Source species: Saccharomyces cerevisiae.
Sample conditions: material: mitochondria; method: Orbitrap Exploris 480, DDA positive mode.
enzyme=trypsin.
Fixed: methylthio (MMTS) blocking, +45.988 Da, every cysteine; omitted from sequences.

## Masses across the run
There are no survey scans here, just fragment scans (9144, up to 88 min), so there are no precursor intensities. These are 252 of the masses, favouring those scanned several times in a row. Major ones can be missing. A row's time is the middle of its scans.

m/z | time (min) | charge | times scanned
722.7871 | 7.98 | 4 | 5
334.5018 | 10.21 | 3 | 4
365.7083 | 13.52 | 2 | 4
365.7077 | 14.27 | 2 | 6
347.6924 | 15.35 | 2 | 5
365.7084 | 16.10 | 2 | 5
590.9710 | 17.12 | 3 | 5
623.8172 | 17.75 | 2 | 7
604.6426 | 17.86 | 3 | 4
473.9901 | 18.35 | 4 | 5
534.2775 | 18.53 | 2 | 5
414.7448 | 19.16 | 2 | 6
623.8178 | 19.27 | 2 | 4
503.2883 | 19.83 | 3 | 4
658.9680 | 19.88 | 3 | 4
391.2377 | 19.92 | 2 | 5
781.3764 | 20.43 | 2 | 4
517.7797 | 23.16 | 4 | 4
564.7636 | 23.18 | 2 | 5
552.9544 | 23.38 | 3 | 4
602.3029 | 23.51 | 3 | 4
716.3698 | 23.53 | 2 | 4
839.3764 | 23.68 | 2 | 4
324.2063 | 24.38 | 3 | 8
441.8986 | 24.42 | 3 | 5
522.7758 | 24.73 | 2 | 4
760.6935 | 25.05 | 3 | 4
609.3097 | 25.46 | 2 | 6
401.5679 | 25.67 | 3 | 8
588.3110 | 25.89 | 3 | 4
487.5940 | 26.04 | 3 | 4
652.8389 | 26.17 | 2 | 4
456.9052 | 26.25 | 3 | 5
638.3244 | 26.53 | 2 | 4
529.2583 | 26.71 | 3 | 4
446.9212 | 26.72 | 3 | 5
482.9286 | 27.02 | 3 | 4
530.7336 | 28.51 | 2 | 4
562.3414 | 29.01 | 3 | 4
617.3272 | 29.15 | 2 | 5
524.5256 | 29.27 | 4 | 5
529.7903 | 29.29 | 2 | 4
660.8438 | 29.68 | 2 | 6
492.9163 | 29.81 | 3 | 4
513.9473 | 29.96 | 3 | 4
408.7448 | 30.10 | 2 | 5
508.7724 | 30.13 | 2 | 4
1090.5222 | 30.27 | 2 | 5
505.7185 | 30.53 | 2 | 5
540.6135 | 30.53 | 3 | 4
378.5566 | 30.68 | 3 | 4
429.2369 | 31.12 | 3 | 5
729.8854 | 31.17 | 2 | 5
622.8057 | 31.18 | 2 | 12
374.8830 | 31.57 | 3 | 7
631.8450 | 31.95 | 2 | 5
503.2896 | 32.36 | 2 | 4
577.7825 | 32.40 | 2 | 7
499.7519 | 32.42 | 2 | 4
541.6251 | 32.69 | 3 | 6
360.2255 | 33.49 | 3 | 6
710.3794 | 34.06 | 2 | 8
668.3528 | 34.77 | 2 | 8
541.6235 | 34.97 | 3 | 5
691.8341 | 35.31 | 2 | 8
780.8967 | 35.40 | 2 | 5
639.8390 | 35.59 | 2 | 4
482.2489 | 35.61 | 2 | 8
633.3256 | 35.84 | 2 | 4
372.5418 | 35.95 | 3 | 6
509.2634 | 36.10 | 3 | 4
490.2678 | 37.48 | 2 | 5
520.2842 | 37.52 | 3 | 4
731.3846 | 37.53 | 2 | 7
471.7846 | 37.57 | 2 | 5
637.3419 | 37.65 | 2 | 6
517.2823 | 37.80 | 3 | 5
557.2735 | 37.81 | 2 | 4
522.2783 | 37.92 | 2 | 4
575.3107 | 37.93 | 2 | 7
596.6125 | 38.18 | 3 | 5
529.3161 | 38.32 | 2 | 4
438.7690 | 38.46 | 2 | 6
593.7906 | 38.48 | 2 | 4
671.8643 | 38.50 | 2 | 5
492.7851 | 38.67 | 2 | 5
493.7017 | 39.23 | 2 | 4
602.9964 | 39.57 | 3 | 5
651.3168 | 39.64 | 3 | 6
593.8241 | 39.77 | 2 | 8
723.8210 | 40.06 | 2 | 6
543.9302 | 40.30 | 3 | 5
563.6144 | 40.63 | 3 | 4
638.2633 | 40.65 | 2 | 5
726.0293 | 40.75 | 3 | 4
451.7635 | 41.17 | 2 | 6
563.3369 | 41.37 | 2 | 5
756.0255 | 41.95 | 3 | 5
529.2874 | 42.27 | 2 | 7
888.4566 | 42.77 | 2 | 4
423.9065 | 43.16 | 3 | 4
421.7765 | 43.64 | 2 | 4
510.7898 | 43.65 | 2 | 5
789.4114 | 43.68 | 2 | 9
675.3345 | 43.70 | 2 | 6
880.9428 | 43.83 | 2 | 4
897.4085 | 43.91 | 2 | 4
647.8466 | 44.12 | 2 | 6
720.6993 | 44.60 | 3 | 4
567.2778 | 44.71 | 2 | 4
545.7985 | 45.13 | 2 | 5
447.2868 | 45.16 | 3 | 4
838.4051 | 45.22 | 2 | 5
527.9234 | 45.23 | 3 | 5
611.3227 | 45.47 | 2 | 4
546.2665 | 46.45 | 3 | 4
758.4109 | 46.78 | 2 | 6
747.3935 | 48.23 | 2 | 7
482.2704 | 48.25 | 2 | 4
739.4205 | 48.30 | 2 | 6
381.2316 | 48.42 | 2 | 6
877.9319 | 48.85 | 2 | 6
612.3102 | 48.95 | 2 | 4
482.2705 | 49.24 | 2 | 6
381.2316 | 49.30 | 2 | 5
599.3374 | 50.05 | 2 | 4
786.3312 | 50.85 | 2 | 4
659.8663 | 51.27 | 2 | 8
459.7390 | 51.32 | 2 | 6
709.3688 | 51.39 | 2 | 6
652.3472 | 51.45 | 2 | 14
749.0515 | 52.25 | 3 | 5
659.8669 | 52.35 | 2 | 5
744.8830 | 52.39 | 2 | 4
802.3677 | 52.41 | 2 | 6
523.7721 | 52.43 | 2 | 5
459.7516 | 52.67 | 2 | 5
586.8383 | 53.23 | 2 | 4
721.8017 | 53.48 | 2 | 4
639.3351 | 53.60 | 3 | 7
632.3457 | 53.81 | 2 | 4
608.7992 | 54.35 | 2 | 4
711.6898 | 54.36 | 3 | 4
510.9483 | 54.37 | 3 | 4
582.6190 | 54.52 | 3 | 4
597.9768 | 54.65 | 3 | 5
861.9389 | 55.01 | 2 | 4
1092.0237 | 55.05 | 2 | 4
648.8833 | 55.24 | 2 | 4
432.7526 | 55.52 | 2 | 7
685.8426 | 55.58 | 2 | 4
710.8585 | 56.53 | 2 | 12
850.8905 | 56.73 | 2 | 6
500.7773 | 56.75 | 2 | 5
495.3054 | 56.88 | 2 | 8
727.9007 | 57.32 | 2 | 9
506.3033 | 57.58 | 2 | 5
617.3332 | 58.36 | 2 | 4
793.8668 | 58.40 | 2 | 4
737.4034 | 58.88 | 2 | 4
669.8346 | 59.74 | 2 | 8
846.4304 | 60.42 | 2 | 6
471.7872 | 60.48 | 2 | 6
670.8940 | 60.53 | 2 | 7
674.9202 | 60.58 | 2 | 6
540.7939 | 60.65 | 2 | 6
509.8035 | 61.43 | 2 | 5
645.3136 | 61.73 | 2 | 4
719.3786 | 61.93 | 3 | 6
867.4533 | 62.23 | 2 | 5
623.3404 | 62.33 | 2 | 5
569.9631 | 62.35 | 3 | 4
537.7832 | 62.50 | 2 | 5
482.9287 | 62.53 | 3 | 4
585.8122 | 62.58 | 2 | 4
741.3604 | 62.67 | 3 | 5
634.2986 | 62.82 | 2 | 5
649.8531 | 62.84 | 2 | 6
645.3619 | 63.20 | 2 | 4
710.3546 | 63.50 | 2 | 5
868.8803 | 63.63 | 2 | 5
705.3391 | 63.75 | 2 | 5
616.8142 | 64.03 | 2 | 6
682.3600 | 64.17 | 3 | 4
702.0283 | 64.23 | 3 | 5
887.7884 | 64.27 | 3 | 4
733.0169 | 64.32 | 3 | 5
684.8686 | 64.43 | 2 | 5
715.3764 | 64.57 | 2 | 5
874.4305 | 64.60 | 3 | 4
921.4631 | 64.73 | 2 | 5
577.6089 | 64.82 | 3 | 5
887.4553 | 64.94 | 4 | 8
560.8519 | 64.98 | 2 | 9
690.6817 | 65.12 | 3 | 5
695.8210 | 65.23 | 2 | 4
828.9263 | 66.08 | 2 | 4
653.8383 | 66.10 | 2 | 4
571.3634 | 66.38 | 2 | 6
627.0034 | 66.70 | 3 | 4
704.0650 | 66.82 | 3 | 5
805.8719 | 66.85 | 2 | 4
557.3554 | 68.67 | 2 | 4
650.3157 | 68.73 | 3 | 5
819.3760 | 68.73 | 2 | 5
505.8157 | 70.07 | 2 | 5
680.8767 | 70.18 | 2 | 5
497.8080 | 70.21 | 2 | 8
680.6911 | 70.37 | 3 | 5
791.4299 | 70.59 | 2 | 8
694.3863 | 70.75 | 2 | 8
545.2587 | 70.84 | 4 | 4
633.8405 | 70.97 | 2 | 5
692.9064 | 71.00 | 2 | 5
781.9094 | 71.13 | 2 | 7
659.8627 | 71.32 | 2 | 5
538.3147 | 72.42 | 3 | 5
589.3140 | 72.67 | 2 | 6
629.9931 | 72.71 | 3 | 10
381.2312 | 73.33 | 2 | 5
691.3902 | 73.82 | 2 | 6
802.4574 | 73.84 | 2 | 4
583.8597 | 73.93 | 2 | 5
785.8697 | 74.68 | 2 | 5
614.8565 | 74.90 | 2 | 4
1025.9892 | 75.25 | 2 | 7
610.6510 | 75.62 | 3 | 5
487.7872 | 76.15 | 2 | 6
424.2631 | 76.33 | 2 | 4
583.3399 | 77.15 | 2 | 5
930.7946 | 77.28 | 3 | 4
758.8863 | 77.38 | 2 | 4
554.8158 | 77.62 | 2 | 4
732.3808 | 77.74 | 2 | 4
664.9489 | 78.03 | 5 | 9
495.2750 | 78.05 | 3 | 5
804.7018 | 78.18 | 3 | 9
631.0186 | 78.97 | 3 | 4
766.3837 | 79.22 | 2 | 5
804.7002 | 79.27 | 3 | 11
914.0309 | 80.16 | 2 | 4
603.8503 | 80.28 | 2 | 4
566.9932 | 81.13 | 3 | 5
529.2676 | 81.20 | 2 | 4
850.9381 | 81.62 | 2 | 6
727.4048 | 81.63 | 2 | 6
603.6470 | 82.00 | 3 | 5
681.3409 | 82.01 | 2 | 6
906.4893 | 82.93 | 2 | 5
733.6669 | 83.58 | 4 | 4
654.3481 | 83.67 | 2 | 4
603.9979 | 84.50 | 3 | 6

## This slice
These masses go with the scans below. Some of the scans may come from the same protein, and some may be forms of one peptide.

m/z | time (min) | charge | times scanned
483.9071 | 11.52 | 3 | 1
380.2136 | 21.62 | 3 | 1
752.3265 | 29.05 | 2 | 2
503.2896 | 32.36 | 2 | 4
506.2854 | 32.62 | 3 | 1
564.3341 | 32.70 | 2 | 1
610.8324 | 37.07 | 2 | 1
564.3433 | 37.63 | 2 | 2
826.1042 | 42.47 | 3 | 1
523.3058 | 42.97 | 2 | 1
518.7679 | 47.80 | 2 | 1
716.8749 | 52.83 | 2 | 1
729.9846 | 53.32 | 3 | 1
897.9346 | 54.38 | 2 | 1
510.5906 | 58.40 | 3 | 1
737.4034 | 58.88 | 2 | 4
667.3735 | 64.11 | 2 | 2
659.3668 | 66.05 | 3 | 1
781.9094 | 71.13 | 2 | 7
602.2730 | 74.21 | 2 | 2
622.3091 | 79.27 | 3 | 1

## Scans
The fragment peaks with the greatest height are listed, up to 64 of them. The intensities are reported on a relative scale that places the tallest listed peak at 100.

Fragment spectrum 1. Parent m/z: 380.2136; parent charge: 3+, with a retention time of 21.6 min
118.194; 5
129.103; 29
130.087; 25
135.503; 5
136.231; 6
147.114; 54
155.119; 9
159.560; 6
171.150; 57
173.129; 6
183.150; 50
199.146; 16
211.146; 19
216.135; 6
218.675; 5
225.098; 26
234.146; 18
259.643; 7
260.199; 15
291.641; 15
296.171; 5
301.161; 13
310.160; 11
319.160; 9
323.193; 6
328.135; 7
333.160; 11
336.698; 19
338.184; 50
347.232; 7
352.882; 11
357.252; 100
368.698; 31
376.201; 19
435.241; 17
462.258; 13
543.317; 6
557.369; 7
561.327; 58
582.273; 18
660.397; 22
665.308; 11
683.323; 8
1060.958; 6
Putative peptide: unknown

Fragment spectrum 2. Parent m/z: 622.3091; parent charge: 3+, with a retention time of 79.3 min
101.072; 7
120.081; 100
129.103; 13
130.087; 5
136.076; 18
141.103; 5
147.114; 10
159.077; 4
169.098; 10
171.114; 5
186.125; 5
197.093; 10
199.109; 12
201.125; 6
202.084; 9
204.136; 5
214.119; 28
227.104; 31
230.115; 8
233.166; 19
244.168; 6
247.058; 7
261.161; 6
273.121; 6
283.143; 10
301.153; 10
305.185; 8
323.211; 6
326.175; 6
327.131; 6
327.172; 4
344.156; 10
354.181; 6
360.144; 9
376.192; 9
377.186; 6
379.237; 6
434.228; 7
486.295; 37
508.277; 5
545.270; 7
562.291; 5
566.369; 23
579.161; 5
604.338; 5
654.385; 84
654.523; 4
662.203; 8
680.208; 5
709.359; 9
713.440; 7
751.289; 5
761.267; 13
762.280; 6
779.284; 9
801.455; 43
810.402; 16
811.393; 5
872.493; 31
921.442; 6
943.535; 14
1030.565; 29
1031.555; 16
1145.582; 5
Putative peptide: FIDLYAGFQTFQETGK (0.99)
Ion assignments:
- 101.072: Q immonium
- 120.081: F immonium
- 129.103: y1-H2O
- 130.087: y1-NH3
- 136.076: Y immonium
- 147.114: y1
- 186.125: y2-H2O
- 204.136: y2
- 233.166: a2
- 261.161: b2
- 305.185: y3
- 376.192: b3
- 377.186: internal-FQT
- 434.228: y4
- 562.291: y5
- 709.359: y6
- 810.402: y7
- 921.442: y8-NH3

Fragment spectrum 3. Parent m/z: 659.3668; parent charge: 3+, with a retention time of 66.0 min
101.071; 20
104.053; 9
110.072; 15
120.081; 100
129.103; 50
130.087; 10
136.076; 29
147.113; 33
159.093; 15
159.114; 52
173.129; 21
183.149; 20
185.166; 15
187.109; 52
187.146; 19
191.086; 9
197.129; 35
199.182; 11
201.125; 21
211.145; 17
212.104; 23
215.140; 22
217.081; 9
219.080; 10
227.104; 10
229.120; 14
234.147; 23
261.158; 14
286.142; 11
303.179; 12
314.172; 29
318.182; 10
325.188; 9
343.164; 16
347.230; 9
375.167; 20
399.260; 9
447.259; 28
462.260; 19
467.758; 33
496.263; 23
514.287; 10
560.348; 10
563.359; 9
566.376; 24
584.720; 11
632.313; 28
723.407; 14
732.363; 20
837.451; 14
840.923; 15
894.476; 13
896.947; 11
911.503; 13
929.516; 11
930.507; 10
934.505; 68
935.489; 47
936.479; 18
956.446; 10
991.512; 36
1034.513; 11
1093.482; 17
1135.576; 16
Putative peptide: ELKPLNFSIPNYISVNK (0.99)
Ion assignments:
- 120.081: F immonium
- 129.103: y1-H2O
- 130.087: y1-NH3
- 136.076: Y immonium
- 147.113: y1
- 215.140: a2
- 261.158: y2
- 325.188: internal-PLN
- 375.167: internal-PNY
- 447.259: y4
- 467.758: y8^2
- 560.348: y5
- 563.359: b5-H2O
- 723.407: y6
- 837.451: y7
- 911.503: b8-H2O
- 929.516: b8
- 934.505: y8

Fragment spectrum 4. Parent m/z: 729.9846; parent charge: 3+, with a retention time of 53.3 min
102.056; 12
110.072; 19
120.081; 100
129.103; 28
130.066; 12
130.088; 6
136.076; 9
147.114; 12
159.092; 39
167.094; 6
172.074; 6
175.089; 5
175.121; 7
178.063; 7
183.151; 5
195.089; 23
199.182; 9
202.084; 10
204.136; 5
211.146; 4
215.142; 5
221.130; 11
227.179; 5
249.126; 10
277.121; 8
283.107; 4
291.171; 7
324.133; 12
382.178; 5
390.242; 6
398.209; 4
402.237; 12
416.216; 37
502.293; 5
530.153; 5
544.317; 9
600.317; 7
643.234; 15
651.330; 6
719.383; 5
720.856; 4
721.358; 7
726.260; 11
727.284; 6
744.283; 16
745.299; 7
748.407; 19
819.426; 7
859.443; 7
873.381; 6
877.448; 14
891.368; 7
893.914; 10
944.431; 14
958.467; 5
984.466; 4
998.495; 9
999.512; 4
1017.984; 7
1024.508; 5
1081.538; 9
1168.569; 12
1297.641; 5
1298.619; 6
Putative peptide: GHECGITFESGFEGFKPGDK (0.99)
Ion assignments:
- 102.056: E immonium
- 110.072: H immonium
- 120.081: F immonium
- 129.103: y1-H2O
- 130.088: y1-NH3
- 147.114: y1
- 167.094: a2
- 195.089: b2
- 215.142: internal-IT
- 221.130: internal-TF-CO
- 249.126: internal-TF
- 277.121: internal-FE
- 324.133: b3
- 398.209: y4-H2O
- 416.216: y4
- 530.153: b5
- 544.317: y5
- 643.234: b6
- 744.283: b7
- 748.407: y7
- 859.443: y8-H2O
- 877.448: y8
- 1024.508: y9
- 1081.538: y10
- 1168.569: y11

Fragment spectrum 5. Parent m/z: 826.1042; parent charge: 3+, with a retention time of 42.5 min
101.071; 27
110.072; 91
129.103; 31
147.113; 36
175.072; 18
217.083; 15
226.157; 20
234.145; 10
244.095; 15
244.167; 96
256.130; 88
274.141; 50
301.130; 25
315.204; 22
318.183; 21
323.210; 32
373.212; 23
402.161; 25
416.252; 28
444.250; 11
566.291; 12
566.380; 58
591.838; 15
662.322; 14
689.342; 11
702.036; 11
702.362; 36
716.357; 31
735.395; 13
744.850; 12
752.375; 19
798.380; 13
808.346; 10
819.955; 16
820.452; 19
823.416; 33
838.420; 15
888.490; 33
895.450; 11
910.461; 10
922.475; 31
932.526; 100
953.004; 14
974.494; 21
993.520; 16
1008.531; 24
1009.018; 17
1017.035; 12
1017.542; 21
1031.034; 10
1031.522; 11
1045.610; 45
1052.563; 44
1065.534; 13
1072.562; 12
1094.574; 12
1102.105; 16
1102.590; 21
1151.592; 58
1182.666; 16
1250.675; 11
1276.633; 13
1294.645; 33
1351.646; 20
Putative peptide: SSVVAQEHGGITQHIGAFQITAPK (0.99)
Ion assignments:
- 101.071: Q immonium
- 110.072: H immonium
- 129.103: y1-H2O
- 147.113: y1
- 175.072: b2
- 226.157: y2-H2O
- 244.167: y2
- 256.130: b3-H2O
- 274.141: b3
- 315.204: y3
- 373.212: b4
- 416.252: y4
- 444.250: b5
- 591.838: y11^2
- 716.357: b14^2
- 819.955: y16^2
- 820.452: y16^2 13C
- 888.490: y17^2
- 910.461: b18^2
- 932.526: y9
- 953.004: y18^2
- 974.494: b19^2
- 1008.531: y19-NH3^2
- 1017.035: y19^2
- 1017.542: y19^2 13C
- 1031.034: b20^2
- 1045.610: y10
- 1052.563: y20^2
- 1065.534: b11
- 1072.562: b21-H2O^2
- 1182.666: y11
- 1276.633: b13-H2O
- 1294.645: b13

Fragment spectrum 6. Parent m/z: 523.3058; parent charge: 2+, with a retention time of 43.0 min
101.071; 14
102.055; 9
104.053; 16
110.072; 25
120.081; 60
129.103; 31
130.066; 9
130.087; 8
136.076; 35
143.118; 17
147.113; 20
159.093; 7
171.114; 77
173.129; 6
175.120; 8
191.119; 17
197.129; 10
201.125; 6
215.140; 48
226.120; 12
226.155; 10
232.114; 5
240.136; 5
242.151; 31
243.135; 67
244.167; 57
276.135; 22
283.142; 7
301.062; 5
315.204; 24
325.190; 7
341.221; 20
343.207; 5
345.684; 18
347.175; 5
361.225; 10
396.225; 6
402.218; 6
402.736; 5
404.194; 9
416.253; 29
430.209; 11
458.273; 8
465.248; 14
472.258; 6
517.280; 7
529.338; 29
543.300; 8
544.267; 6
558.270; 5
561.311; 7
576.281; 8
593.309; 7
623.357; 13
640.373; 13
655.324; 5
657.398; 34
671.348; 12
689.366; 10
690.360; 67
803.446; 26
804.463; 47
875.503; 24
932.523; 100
Relative to scan 5, the neutral mass is about 1430.69 Da lighter. The peaks in common include that scan's y1, y2, y3, y4 and y9.
Putative peptide: IGAFQITAPK (0.99)
Ion assignments:
- 101.071: Q immonium
- 120.081: F immonium
- 129.103: y1-H2O
- 130.087: y1-NH3
- 143.118: a2
- 147.113: y1
- 171.114: b2
- 197.129: internal-IT-H2O
- 215.140: internal-IT
- 226.155: y2-H2O
- 242.151: b3
- 244.167: y2
- 276.135: internal-FQ
- 315.204: y3
- 347.175: internal-AFQ
- 402.736: y7^2
- 404.194: internal-GAFQ
- 416.253: y4
- 517.280: b5
- 529.338: y5
- 640.373: y6-NH3
- 657.398: y6
- 804.463: y7
- 875.503: y8
- 932.523: y9

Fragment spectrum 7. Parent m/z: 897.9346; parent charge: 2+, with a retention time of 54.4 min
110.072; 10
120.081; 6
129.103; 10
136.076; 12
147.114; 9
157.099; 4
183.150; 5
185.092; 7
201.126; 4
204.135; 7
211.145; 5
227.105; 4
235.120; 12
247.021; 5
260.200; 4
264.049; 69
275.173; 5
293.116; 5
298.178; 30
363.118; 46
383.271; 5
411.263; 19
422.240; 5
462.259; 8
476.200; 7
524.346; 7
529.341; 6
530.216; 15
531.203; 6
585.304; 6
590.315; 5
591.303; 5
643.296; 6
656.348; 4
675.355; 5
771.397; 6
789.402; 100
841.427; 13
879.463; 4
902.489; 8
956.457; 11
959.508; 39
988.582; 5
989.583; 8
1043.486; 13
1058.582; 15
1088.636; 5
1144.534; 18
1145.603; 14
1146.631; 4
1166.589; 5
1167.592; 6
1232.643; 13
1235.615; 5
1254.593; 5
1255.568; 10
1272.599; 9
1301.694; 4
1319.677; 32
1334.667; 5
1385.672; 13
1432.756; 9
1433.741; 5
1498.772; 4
Putative peptide: CNVISSSVGIPTESDLK (0.99)
Ion assignments:
- 129.103: y1-H2O
- 147.114: y1
- 157.099: internal-VG
- 183.150: internal-IP-CO
- 201.126: internal-IS
- 211.145: internal-IP
- 247.021: b2-NH3
- 260.200: y2
- 264.049: b2
- 363.118: b3
- 462.259: y4
- 476.200: b4
- 530.216: internal-PTESD
- 591.303: y5
- 643.296: internal-PTESDL
- 771.397: y7-H2O
- 789.402: y7
- 902.489: y8
- 959.508: y9
- 1058.582: y10
- 1145.603: y11
- 1232.643: y12
- 1319.677: y13
- 1432.756: y14

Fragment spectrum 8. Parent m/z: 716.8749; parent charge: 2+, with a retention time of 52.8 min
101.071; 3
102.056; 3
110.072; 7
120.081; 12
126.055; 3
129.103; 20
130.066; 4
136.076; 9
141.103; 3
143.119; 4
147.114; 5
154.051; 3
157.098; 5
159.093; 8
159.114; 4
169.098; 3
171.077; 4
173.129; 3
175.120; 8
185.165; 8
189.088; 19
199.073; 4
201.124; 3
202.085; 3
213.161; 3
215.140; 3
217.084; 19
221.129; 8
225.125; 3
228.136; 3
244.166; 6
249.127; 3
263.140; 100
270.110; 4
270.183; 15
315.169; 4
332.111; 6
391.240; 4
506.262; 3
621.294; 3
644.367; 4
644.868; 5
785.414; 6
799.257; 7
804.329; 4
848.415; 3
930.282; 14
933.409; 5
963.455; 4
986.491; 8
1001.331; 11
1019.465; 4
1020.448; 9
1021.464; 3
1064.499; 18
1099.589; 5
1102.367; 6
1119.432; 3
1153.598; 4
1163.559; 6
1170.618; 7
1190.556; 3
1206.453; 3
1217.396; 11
Putative peptide: GVLVTDNIDDFPK (0.90)
Ion assignments:
- 120.081: F immonium
- 129.103: a2
- 147.114: y1
- 157.098: b2
- 244.166: y2
- 270.183: b3
- 391.240: y3
- 506.262: y4
- 621.294: y5
- 848.415: y7
- 963.455: y8
- 1064.499: y9
- 1163.559: y10

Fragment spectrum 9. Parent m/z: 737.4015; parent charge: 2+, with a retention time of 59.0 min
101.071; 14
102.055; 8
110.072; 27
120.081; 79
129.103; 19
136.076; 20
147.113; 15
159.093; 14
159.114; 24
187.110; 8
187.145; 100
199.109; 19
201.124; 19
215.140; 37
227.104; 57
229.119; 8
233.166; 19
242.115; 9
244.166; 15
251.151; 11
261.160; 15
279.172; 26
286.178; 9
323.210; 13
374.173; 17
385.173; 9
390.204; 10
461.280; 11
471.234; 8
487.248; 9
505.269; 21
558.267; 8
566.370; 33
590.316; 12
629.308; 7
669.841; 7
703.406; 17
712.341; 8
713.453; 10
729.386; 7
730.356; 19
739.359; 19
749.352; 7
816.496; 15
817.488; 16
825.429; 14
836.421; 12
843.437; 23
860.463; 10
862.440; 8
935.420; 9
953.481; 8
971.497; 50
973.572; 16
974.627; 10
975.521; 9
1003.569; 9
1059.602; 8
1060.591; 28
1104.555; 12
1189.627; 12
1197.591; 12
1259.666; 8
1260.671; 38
Putative peptide: TIAEGWIIESQVK (0.99)
Ion assignments:
- 101.071: Q immonium
- 102.055: E immonium
- 129.103: y1-H2O
- 147.113: y1
- 159.093: W immonium
- 187.145: a2
- 215.140: b2
- 286.178: b3
- 461.280: y4
- 590.316: y5
- 703.406: y6
- 816.496: y7
- 1059.602: y9
- 1259.666: y11

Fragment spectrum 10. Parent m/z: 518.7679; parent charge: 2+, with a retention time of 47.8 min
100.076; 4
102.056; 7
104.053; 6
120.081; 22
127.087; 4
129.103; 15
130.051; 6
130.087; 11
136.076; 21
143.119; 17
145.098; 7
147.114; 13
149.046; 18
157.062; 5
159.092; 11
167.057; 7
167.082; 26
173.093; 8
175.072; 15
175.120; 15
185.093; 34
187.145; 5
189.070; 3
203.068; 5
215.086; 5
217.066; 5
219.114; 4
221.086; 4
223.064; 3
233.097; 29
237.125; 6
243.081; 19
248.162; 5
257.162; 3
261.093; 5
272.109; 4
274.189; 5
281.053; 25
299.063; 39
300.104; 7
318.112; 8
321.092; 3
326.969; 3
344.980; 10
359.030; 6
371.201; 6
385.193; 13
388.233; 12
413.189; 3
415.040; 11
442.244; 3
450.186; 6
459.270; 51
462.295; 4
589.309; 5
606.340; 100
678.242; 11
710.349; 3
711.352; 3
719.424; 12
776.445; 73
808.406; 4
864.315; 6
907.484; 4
Putative peptide: EMGLFANVR (0.99)
Ion assignments:
- 102.056: a1
- 104.053: M immonium
- 120.081: F immonium
- 175.120: y1
- 189.070: internal-MG
- 219.114: internal-FA
- 233.097: a2
- 243.081: b2-H2O
- 257.162: y2-NH3
- 261.093: b2
- 274.189: y2
- 300.104: b3-H2O
- 318.112: b3
- 388.233: y3
- 413.189: b4-H2O
- 442.244: y4-NH3
- 459.270: y4
- 589.309: y5-NH3
- 606.340: y5
- 719.424: y6
- 776.445: y7
- 907.484: y8

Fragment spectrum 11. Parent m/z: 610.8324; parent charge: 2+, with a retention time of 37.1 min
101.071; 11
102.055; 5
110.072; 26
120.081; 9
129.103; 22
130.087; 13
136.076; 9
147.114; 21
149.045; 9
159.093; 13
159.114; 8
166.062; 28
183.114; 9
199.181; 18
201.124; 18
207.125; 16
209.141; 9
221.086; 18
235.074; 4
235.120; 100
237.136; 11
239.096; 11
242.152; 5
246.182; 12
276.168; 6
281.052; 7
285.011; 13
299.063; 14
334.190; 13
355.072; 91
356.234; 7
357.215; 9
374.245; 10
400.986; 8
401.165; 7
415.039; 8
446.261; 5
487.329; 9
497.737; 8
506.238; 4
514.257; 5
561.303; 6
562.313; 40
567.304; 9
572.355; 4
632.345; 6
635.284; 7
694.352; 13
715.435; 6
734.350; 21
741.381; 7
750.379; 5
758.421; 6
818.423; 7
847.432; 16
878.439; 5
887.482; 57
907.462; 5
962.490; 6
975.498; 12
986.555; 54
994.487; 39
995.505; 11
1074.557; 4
Putative peptide: PHVGDEVIQVK (0.99)
Ion assignments:
- 101.071: Q immonium
- 102.055: E immonium
- 110.072: H immonium
- 129.103: y1-H2O
- 130.087: y1-NH3
- 147.114: y1
- 207.125: a2
- 209.141: internal-HV-CO
- 235.120: b2
- 237.136: internal-HV
- 242.152: internal-IQ
- 246.182: y2
- 334.190: b3
- 356.234: y3-H2O
- 357.215: y3-NH3
- 374.245: y3
- 487.329: y4
- 506.238: b5
- 562.313: y10^2
- 635.284: b6
- 715.435: y6
- 734.350: b7
- 847.432: b8
- 887.482: y8
- 975.498: b9
- 986.555: y9
- 1074.557: b10

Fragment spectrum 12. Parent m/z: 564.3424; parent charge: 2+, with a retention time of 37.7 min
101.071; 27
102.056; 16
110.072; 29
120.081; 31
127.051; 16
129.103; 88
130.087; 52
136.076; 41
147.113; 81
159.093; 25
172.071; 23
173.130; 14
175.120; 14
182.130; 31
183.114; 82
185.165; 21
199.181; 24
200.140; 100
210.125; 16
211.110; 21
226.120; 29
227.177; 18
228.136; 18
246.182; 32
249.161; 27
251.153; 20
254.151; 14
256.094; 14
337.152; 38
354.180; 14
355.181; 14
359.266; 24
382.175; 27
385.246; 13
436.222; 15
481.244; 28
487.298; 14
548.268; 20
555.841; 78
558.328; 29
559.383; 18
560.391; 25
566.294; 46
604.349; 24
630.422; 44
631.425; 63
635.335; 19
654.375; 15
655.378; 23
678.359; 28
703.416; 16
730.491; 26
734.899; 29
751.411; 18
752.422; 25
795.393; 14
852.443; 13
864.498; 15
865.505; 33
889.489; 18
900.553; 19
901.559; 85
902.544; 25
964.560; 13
Putative peptide: QVGNVATVLVK (0.99)
Ion assignments:
- 101.071: a1
- 129.103: y1-H2O
- 130.087: y1-NH3
- 147.113: y1
- 200.140: a2
- 210.125: b2-H2O
- 211.110: b2-NH3
- 228.136: b2
- 246.182: y2
- 359.266: y3
- 382.175: b4-NH3
- 385.246: internal-ATVL
- 481.244: b5-NH3
- 559.383: y5
- 630.422: y6
- 751.411: b8-H2O
- 864.498: b9-H2O
- 900.553: y9

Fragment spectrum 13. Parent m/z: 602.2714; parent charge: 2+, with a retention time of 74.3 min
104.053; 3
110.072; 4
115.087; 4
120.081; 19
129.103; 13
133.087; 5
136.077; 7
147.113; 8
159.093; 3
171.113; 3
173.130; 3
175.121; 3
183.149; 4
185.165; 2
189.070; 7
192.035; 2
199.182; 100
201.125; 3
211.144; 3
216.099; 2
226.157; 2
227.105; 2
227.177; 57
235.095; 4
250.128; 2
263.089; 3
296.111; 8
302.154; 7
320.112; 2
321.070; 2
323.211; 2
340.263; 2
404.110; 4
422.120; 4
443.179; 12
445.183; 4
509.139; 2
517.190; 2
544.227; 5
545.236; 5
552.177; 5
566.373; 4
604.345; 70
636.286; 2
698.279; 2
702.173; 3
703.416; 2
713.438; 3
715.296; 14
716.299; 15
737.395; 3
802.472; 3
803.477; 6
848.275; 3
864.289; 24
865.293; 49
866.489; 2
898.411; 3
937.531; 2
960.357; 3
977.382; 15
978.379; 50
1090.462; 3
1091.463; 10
Putative peptide: ILICGNTFCK (0.99)
Ion assignments:
- 120.081: F immonium
- 129.103: y1-H2O
- 147.113: y1
- 199.182: a2
- 216.099: internal-NT
- 227.177: b2
- 235.095: internal-IC-CO
- 263.089: internal-IC
- 296.111: y2
- 320.112: internal-ICG
- 321.070: internal-CGN
- 340.263: b3
- 422.120: internal-CGNT
- 443.179: y3
- 544.227: y4
- 698.279: y6-NH3
- 715.296: y6
- 864.289: y7
- 960.357: y8-NH3
- 977.382: y8
- 1090.462: y9

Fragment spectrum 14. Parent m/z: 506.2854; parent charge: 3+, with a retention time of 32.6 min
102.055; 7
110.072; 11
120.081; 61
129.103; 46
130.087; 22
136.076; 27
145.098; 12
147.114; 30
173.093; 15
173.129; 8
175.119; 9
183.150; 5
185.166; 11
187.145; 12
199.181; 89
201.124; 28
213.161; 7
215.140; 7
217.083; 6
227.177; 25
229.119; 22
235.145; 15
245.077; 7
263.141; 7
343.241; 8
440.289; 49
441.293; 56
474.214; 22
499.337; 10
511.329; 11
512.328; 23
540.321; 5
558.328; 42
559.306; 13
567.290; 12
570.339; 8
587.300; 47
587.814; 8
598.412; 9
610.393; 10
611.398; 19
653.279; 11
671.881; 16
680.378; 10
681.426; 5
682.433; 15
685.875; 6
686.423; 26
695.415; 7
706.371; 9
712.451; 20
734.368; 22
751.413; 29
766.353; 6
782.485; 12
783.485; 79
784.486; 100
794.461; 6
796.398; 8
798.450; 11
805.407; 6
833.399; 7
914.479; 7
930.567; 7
Putative peptide: REMGLFANVRPVK (0.99)
Ion assignments:
- 102.055: E immonium
- 120.081: F immonium
- 129.103: y1-H2O
- 130.087: y1-NH3
- 147.114: y1
- 474.214: b4
- 499.337: y4
- 559.306: a5
- 587.300: b5
- 587.814: b10^2
- 598.412: y5
- 685.875: b12^2
- 706.371: a6
- 712.451: y6
- 734.368: b6
- 783.485: y7
- 805.407: b7
Probable co-eluting peptide: VYALAYASR/2 at m/z 507.27, with y1 175.119, b2 263.141, y5 567.290, y6 680.378, y7 751.413, y8 914.479

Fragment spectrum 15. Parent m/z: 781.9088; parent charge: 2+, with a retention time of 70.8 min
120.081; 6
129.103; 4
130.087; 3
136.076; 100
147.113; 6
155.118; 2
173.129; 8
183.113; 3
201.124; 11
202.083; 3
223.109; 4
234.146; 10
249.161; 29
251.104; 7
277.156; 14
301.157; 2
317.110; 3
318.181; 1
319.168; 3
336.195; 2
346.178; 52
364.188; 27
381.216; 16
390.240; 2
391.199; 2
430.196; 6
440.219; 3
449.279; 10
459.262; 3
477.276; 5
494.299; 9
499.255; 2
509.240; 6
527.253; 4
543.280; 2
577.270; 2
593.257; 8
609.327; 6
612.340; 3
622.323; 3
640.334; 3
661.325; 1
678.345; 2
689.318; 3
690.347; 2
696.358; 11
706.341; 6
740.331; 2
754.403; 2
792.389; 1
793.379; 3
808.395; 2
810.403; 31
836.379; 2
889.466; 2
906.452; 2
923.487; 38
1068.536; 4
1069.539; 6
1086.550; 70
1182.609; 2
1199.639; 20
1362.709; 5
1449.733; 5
Putative peptide: LSYIYLNSDIFSK (0.99)
Ion assignments:
- 120.081: F immonium
- 129.103: y1-H2O
- 130.087: y1-NH3
- 136.076: Y immonium
- 147.113: y1
- 173.129: a2
- 183.113: b2-H2O
- 201.124: b2
- 202.083: internal-NS
- 223.109: internal-SY-CO
- 234.146: y2
- 249.161: internal-YI-CO
- 251.104: internal-SY
- 277.156: internal-YI
- 317.110: internal-NSD
- 336.195: a3
- 346.178: b3-H2O
- 364.188: b3
- 381.216: y3
- 390.240: internal-IYL
- 391.199: internal-YLN
- 430.196: internal-LNSD
- 440.219: internal-YIY
- 449.279: a4
- 459.262: b4-H2O
- 477.276: b4
- 494.299: y4
- 527.253: internal-SYIY
- 609.327: y5
- 612.340: a5
- 622.323: b5-H2O
- 640.334: b5
- 678.345: y6-H2O
- 696.358: y6
- 792.389: y7-H2O
- 793.379: y7-NH3
- 810.403: y7
- 906.452: y8-NH3
- 923.487: y8
- 1068.536: y9-H2O
- 1086.550: y9
- 1182.609: b10
- 1199.639: y10
- 1362.709: y11
- 1449.733: y12

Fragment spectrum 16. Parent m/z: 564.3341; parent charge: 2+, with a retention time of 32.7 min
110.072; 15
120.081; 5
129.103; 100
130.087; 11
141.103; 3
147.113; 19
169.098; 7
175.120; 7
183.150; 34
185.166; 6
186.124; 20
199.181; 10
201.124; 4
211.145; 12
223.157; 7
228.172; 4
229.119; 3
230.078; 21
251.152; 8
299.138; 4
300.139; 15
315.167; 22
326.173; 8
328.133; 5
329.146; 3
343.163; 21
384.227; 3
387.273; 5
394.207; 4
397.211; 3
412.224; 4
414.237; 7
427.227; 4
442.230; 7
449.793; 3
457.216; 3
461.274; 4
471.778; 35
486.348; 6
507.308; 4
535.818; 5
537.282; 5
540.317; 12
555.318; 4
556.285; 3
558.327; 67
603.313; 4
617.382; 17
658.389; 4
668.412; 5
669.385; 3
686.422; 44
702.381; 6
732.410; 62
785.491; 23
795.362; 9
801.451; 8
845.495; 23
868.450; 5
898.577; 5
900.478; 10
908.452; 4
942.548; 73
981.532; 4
Putative peptide: GKPIDMVIVR (0.99)
Ion assignments:
- 169.098: b2-NH3
- 175.120: y1
- 186.124: b2
- 326.173: internal-PID
- 387.273: y3
- 457.216: internal-PIDM
- 471.778: y8^2
- 556.285: internal-PIDMV
- 617.382: y5
- 732.410: y6
- 845.495: y7
- 942.548: y8

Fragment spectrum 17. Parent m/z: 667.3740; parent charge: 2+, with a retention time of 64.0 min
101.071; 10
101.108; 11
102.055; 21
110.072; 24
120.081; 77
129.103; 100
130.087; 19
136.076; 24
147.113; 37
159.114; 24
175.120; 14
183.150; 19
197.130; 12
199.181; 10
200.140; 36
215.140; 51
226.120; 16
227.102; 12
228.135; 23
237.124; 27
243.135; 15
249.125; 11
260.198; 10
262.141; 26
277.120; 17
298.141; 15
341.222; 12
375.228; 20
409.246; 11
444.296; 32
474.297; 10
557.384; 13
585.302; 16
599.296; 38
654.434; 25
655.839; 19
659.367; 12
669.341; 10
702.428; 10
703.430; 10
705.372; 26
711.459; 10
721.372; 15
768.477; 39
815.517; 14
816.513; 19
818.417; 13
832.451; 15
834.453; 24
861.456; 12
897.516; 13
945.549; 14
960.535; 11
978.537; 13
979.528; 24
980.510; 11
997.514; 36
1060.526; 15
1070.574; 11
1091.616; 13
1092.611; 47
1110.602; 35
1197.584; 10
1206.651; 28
Putative peptide: EIFELNQSLLK (0.90)
Ion assignments:
- 101.071: Q immonium
- 101.108: K immonium
- 102.055: a1
- 120.081: F immonium
- 129.103: y1-H2O
- 130.087: y1-NH3
- 147.113: y1
- 215.140: a2
- 243.135: b2
- 260.198: y2
- 1091.616: y9

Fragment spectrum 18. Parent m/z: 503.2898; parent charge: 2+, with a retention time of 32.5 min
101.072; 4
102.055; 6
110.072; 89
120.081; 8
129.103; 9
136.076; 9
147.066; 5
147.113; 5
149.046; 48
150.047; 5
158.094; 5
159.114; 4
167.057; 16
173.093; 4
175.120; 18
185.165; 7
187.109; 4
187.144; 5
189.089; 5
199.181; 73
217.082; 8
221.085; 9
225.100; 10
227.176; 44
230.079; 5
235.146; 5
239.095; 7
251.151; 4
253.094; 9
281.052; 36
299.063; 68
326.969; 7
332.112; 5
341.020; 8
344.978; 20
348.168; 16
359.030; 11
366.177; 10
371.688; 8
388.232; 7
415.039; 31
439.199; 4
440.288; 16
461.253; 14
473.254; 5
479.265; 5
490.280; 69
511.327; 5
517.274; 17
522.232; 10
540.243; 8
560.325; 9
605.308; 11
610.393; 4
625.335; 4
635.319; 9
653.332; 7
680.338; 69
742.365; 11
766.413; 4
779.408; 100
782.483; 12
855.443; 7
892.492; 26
Putative peptide: ILVYENVR (0.99)
Ion assignments:
- 102.055: E immonium
- 136.076: Y immonium
- 158.094: y1-NH3
- 175.120: y1
- 199.181: a2
- 227.176: b2
- 388.232: y3
- 517.274: y4
- 680.338: y5
- 779.408: y6
- 892.492: y7

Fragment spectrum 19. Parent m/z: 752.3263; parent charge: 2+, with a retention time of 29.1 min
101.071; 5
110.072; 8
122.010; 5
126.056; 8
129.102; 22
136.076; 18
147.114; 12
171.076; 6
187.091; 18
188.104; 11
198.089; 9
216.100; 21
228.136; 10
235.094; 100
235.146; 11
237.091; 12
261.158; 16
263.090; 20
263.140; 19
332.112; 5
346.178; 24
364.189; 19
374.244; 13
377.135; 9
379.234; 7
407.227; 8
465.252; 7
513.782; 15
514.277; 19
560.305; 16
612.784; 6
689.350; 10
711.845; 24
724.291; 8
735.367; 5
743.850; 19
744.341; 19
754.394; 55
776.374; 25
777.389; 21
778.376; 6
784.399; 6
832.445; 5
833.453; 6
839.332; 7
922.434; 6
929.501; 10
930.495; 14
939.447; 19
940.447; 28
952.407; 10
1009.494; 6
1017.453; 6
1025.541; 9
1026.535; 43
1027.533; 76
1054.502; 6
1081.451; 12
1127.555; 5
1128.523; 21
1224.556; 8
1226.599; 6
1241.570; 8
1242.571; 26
Putative peptide: CINTSYSEGELNK (0.99)
Ion assignments:
- 122.010: a1
- 129.102: y1-H2O
- 136.076: Y immonium
- 147.114: y1
- 235.094: a2
- 261.158: y2
- 263.090: b2
- 374.244: y3
- 377.135: b3
- 560.305: y5
- 612.784: y11-NH3^2
- 689.350: y6
- 776.374: y7
- 939.447: y8
- 1224.556: y11-NH3
- 1241.570: y11

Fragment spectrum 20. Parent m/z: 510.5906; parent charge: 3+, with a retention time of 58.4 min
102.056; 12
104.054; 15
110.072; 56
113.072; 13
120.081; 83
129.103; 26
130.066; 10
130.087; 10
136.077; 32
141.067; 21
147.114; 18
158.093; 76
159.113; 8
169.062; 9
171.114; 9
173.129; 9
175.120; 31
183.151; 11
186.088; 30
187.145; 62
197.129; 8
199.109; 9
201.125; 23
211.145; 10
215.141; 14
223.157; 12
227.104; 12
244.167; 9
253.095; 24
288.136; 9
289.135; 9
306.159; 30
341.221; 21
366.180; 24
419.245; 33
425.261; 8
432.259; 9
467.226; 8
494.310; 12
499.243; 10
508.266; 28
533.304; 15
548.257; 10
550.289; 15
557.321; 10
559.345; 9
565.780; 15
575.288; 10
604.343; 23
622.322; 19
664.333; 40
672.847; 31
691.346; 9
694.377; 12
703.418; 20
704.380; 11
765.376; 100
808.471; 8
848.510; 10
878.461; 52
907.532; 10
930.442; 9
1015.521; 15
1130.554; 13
Putative peptide: NATLDHITNMIMR (0.99)
Ion assignments:
- 104.054: M immonium
- 110.072: H immonium
- 158.093: a2
- 169.062: b2-NH3
- 175.120: y1
- 186.088: b2
- 187.145: internal-TL-CO
- 197.129: internal-TL-H2O
- 215.141: internal-TL
- 253.095: internal-DH
- 289.135: y2-NH3
- 306.159: y2
- 366.180: internal-LDH
- 419.245: y3
- 467.226: internal-TLDH
- 508.266: y8^2
- 550.289: y4
- 565.780: y9^2
- 622.322: y10^2
- 664.333: y5
- 672.847: y11^2
- 765.376: y6
- 878.461: y7
- 1015.521: y8
- 1130.554: y9

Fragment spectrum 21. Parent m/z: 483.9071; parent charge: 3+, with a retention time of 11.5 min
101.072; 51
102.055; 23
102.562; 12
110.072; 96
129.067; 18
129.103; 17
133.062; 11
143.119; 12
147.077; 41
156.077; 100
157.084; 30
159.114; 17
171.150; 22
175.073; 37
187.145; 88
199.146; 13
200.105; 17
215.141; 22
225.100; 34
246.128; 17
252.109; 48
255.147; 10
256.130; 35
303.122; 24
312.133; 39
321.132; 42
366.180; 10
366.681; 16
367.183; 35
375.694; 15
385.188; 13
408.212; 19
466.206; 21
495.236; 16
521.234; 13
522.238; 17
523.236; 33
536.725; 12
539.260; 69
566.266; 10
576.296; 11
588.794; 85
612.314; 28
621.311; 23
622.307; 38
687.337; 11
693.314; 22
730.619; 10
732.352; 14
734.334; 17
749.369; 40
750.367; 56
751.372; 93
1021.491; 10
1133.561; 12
Relative to scan 5, the neutral mass is about 1026.59 Da lighter. Shared peaks include that scan's b2. Moved by the same mass, divided by the ion's charge: that scan's y11 to 156.077 (y1 here), y20^2 to 539.260 (y10^2 here).
Putative peptide: SSVVAQEHGGITQH (0.99)
Ion assignments:
- 101.072: Q immonium
- 102.055: E immonium
- 110.072: H immonium
- 147.077: a2
- 156.077: y1
- 175.073: b2
- 252.109: internal-HGG
- 256.130: b3-H2O
- 366.180: y7-H2O^2
- 366.681: y7-NH3^2
- 385.188: y3
- 466.206: internal-AQEH
- 539.260: y10^2
- 588.794: y11^2
- 612.314: y6
- 732.352: y7-NH3
- 749.369: y7

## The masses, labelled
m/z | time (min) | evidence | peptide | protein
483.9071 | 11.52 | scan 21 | SSVVAQEHGGITQH | IFM1
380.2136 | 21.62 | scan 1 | unassigned | -
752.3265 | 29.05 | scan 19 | CINTSYSEGELNK | TIM10
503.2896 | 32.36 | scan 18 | ILVYENVR | IFM1
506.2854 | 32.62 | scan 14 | REMGLFANVRPVK | LYS12
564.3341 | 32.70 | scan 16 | GKPIDMVIVR | LYS12
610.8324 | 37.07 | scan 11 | PHVGDEVIQVK | IFM1
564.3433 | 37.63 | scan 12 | QVGNVATVLVK | IFM1
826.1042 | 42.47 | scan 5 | SSVVAQEHGGITQHIGAFQITAPK | IFM1
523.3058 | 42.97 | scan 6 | IGAFQITAPK | IFM1
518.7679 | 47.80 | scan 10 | EMGLFANVR | LYS12
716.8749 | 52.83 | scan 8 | GVLVTDNIDDFPK | YML131W
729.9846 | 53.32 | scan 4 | GHECGITFESGFEGFKPGDK | IFM1
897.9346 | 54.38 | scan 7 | CNVISSSVGIPTESDLK | IFM1
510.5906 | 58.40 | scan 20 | NATLDHITNMIMR | RSM7
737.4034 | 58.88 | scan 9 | TIAEGWIIESQVK | IFM1
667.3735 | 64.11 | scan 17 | EIFELNQSLLK | PUT1
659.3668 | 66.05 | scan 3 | ELKPLNFSIPNYISVNK | IFM1
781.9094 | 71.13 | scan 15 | LSYIYLNSDIFSK | VAR1
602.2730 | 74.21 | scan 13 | ILICGNTFCK | IFM1
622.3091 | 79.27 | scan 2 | FIDLYAGFQTFQETGK | LYS12

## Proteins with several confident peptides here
- Scans 2, 10, 14 and 16: 4 peptides of Homoisocitrate dehydrogenase, mitochondrial (LYS12, P40495). These scans cover residues 59-74, 115-127 and 134-143 of its 371 residues.
- Scans 3, 4, 5, 6, 7, 9, 11, 12, 13, 18 and 21: 11 peptides of Translation initiation factor IF-2, mitochondrial (IFM1, P25038). These scans cover residues 54-70, 168-191, 327-339, 341-351, 360-369, 399-409, 500-516 and 644-671 of its 676 residues.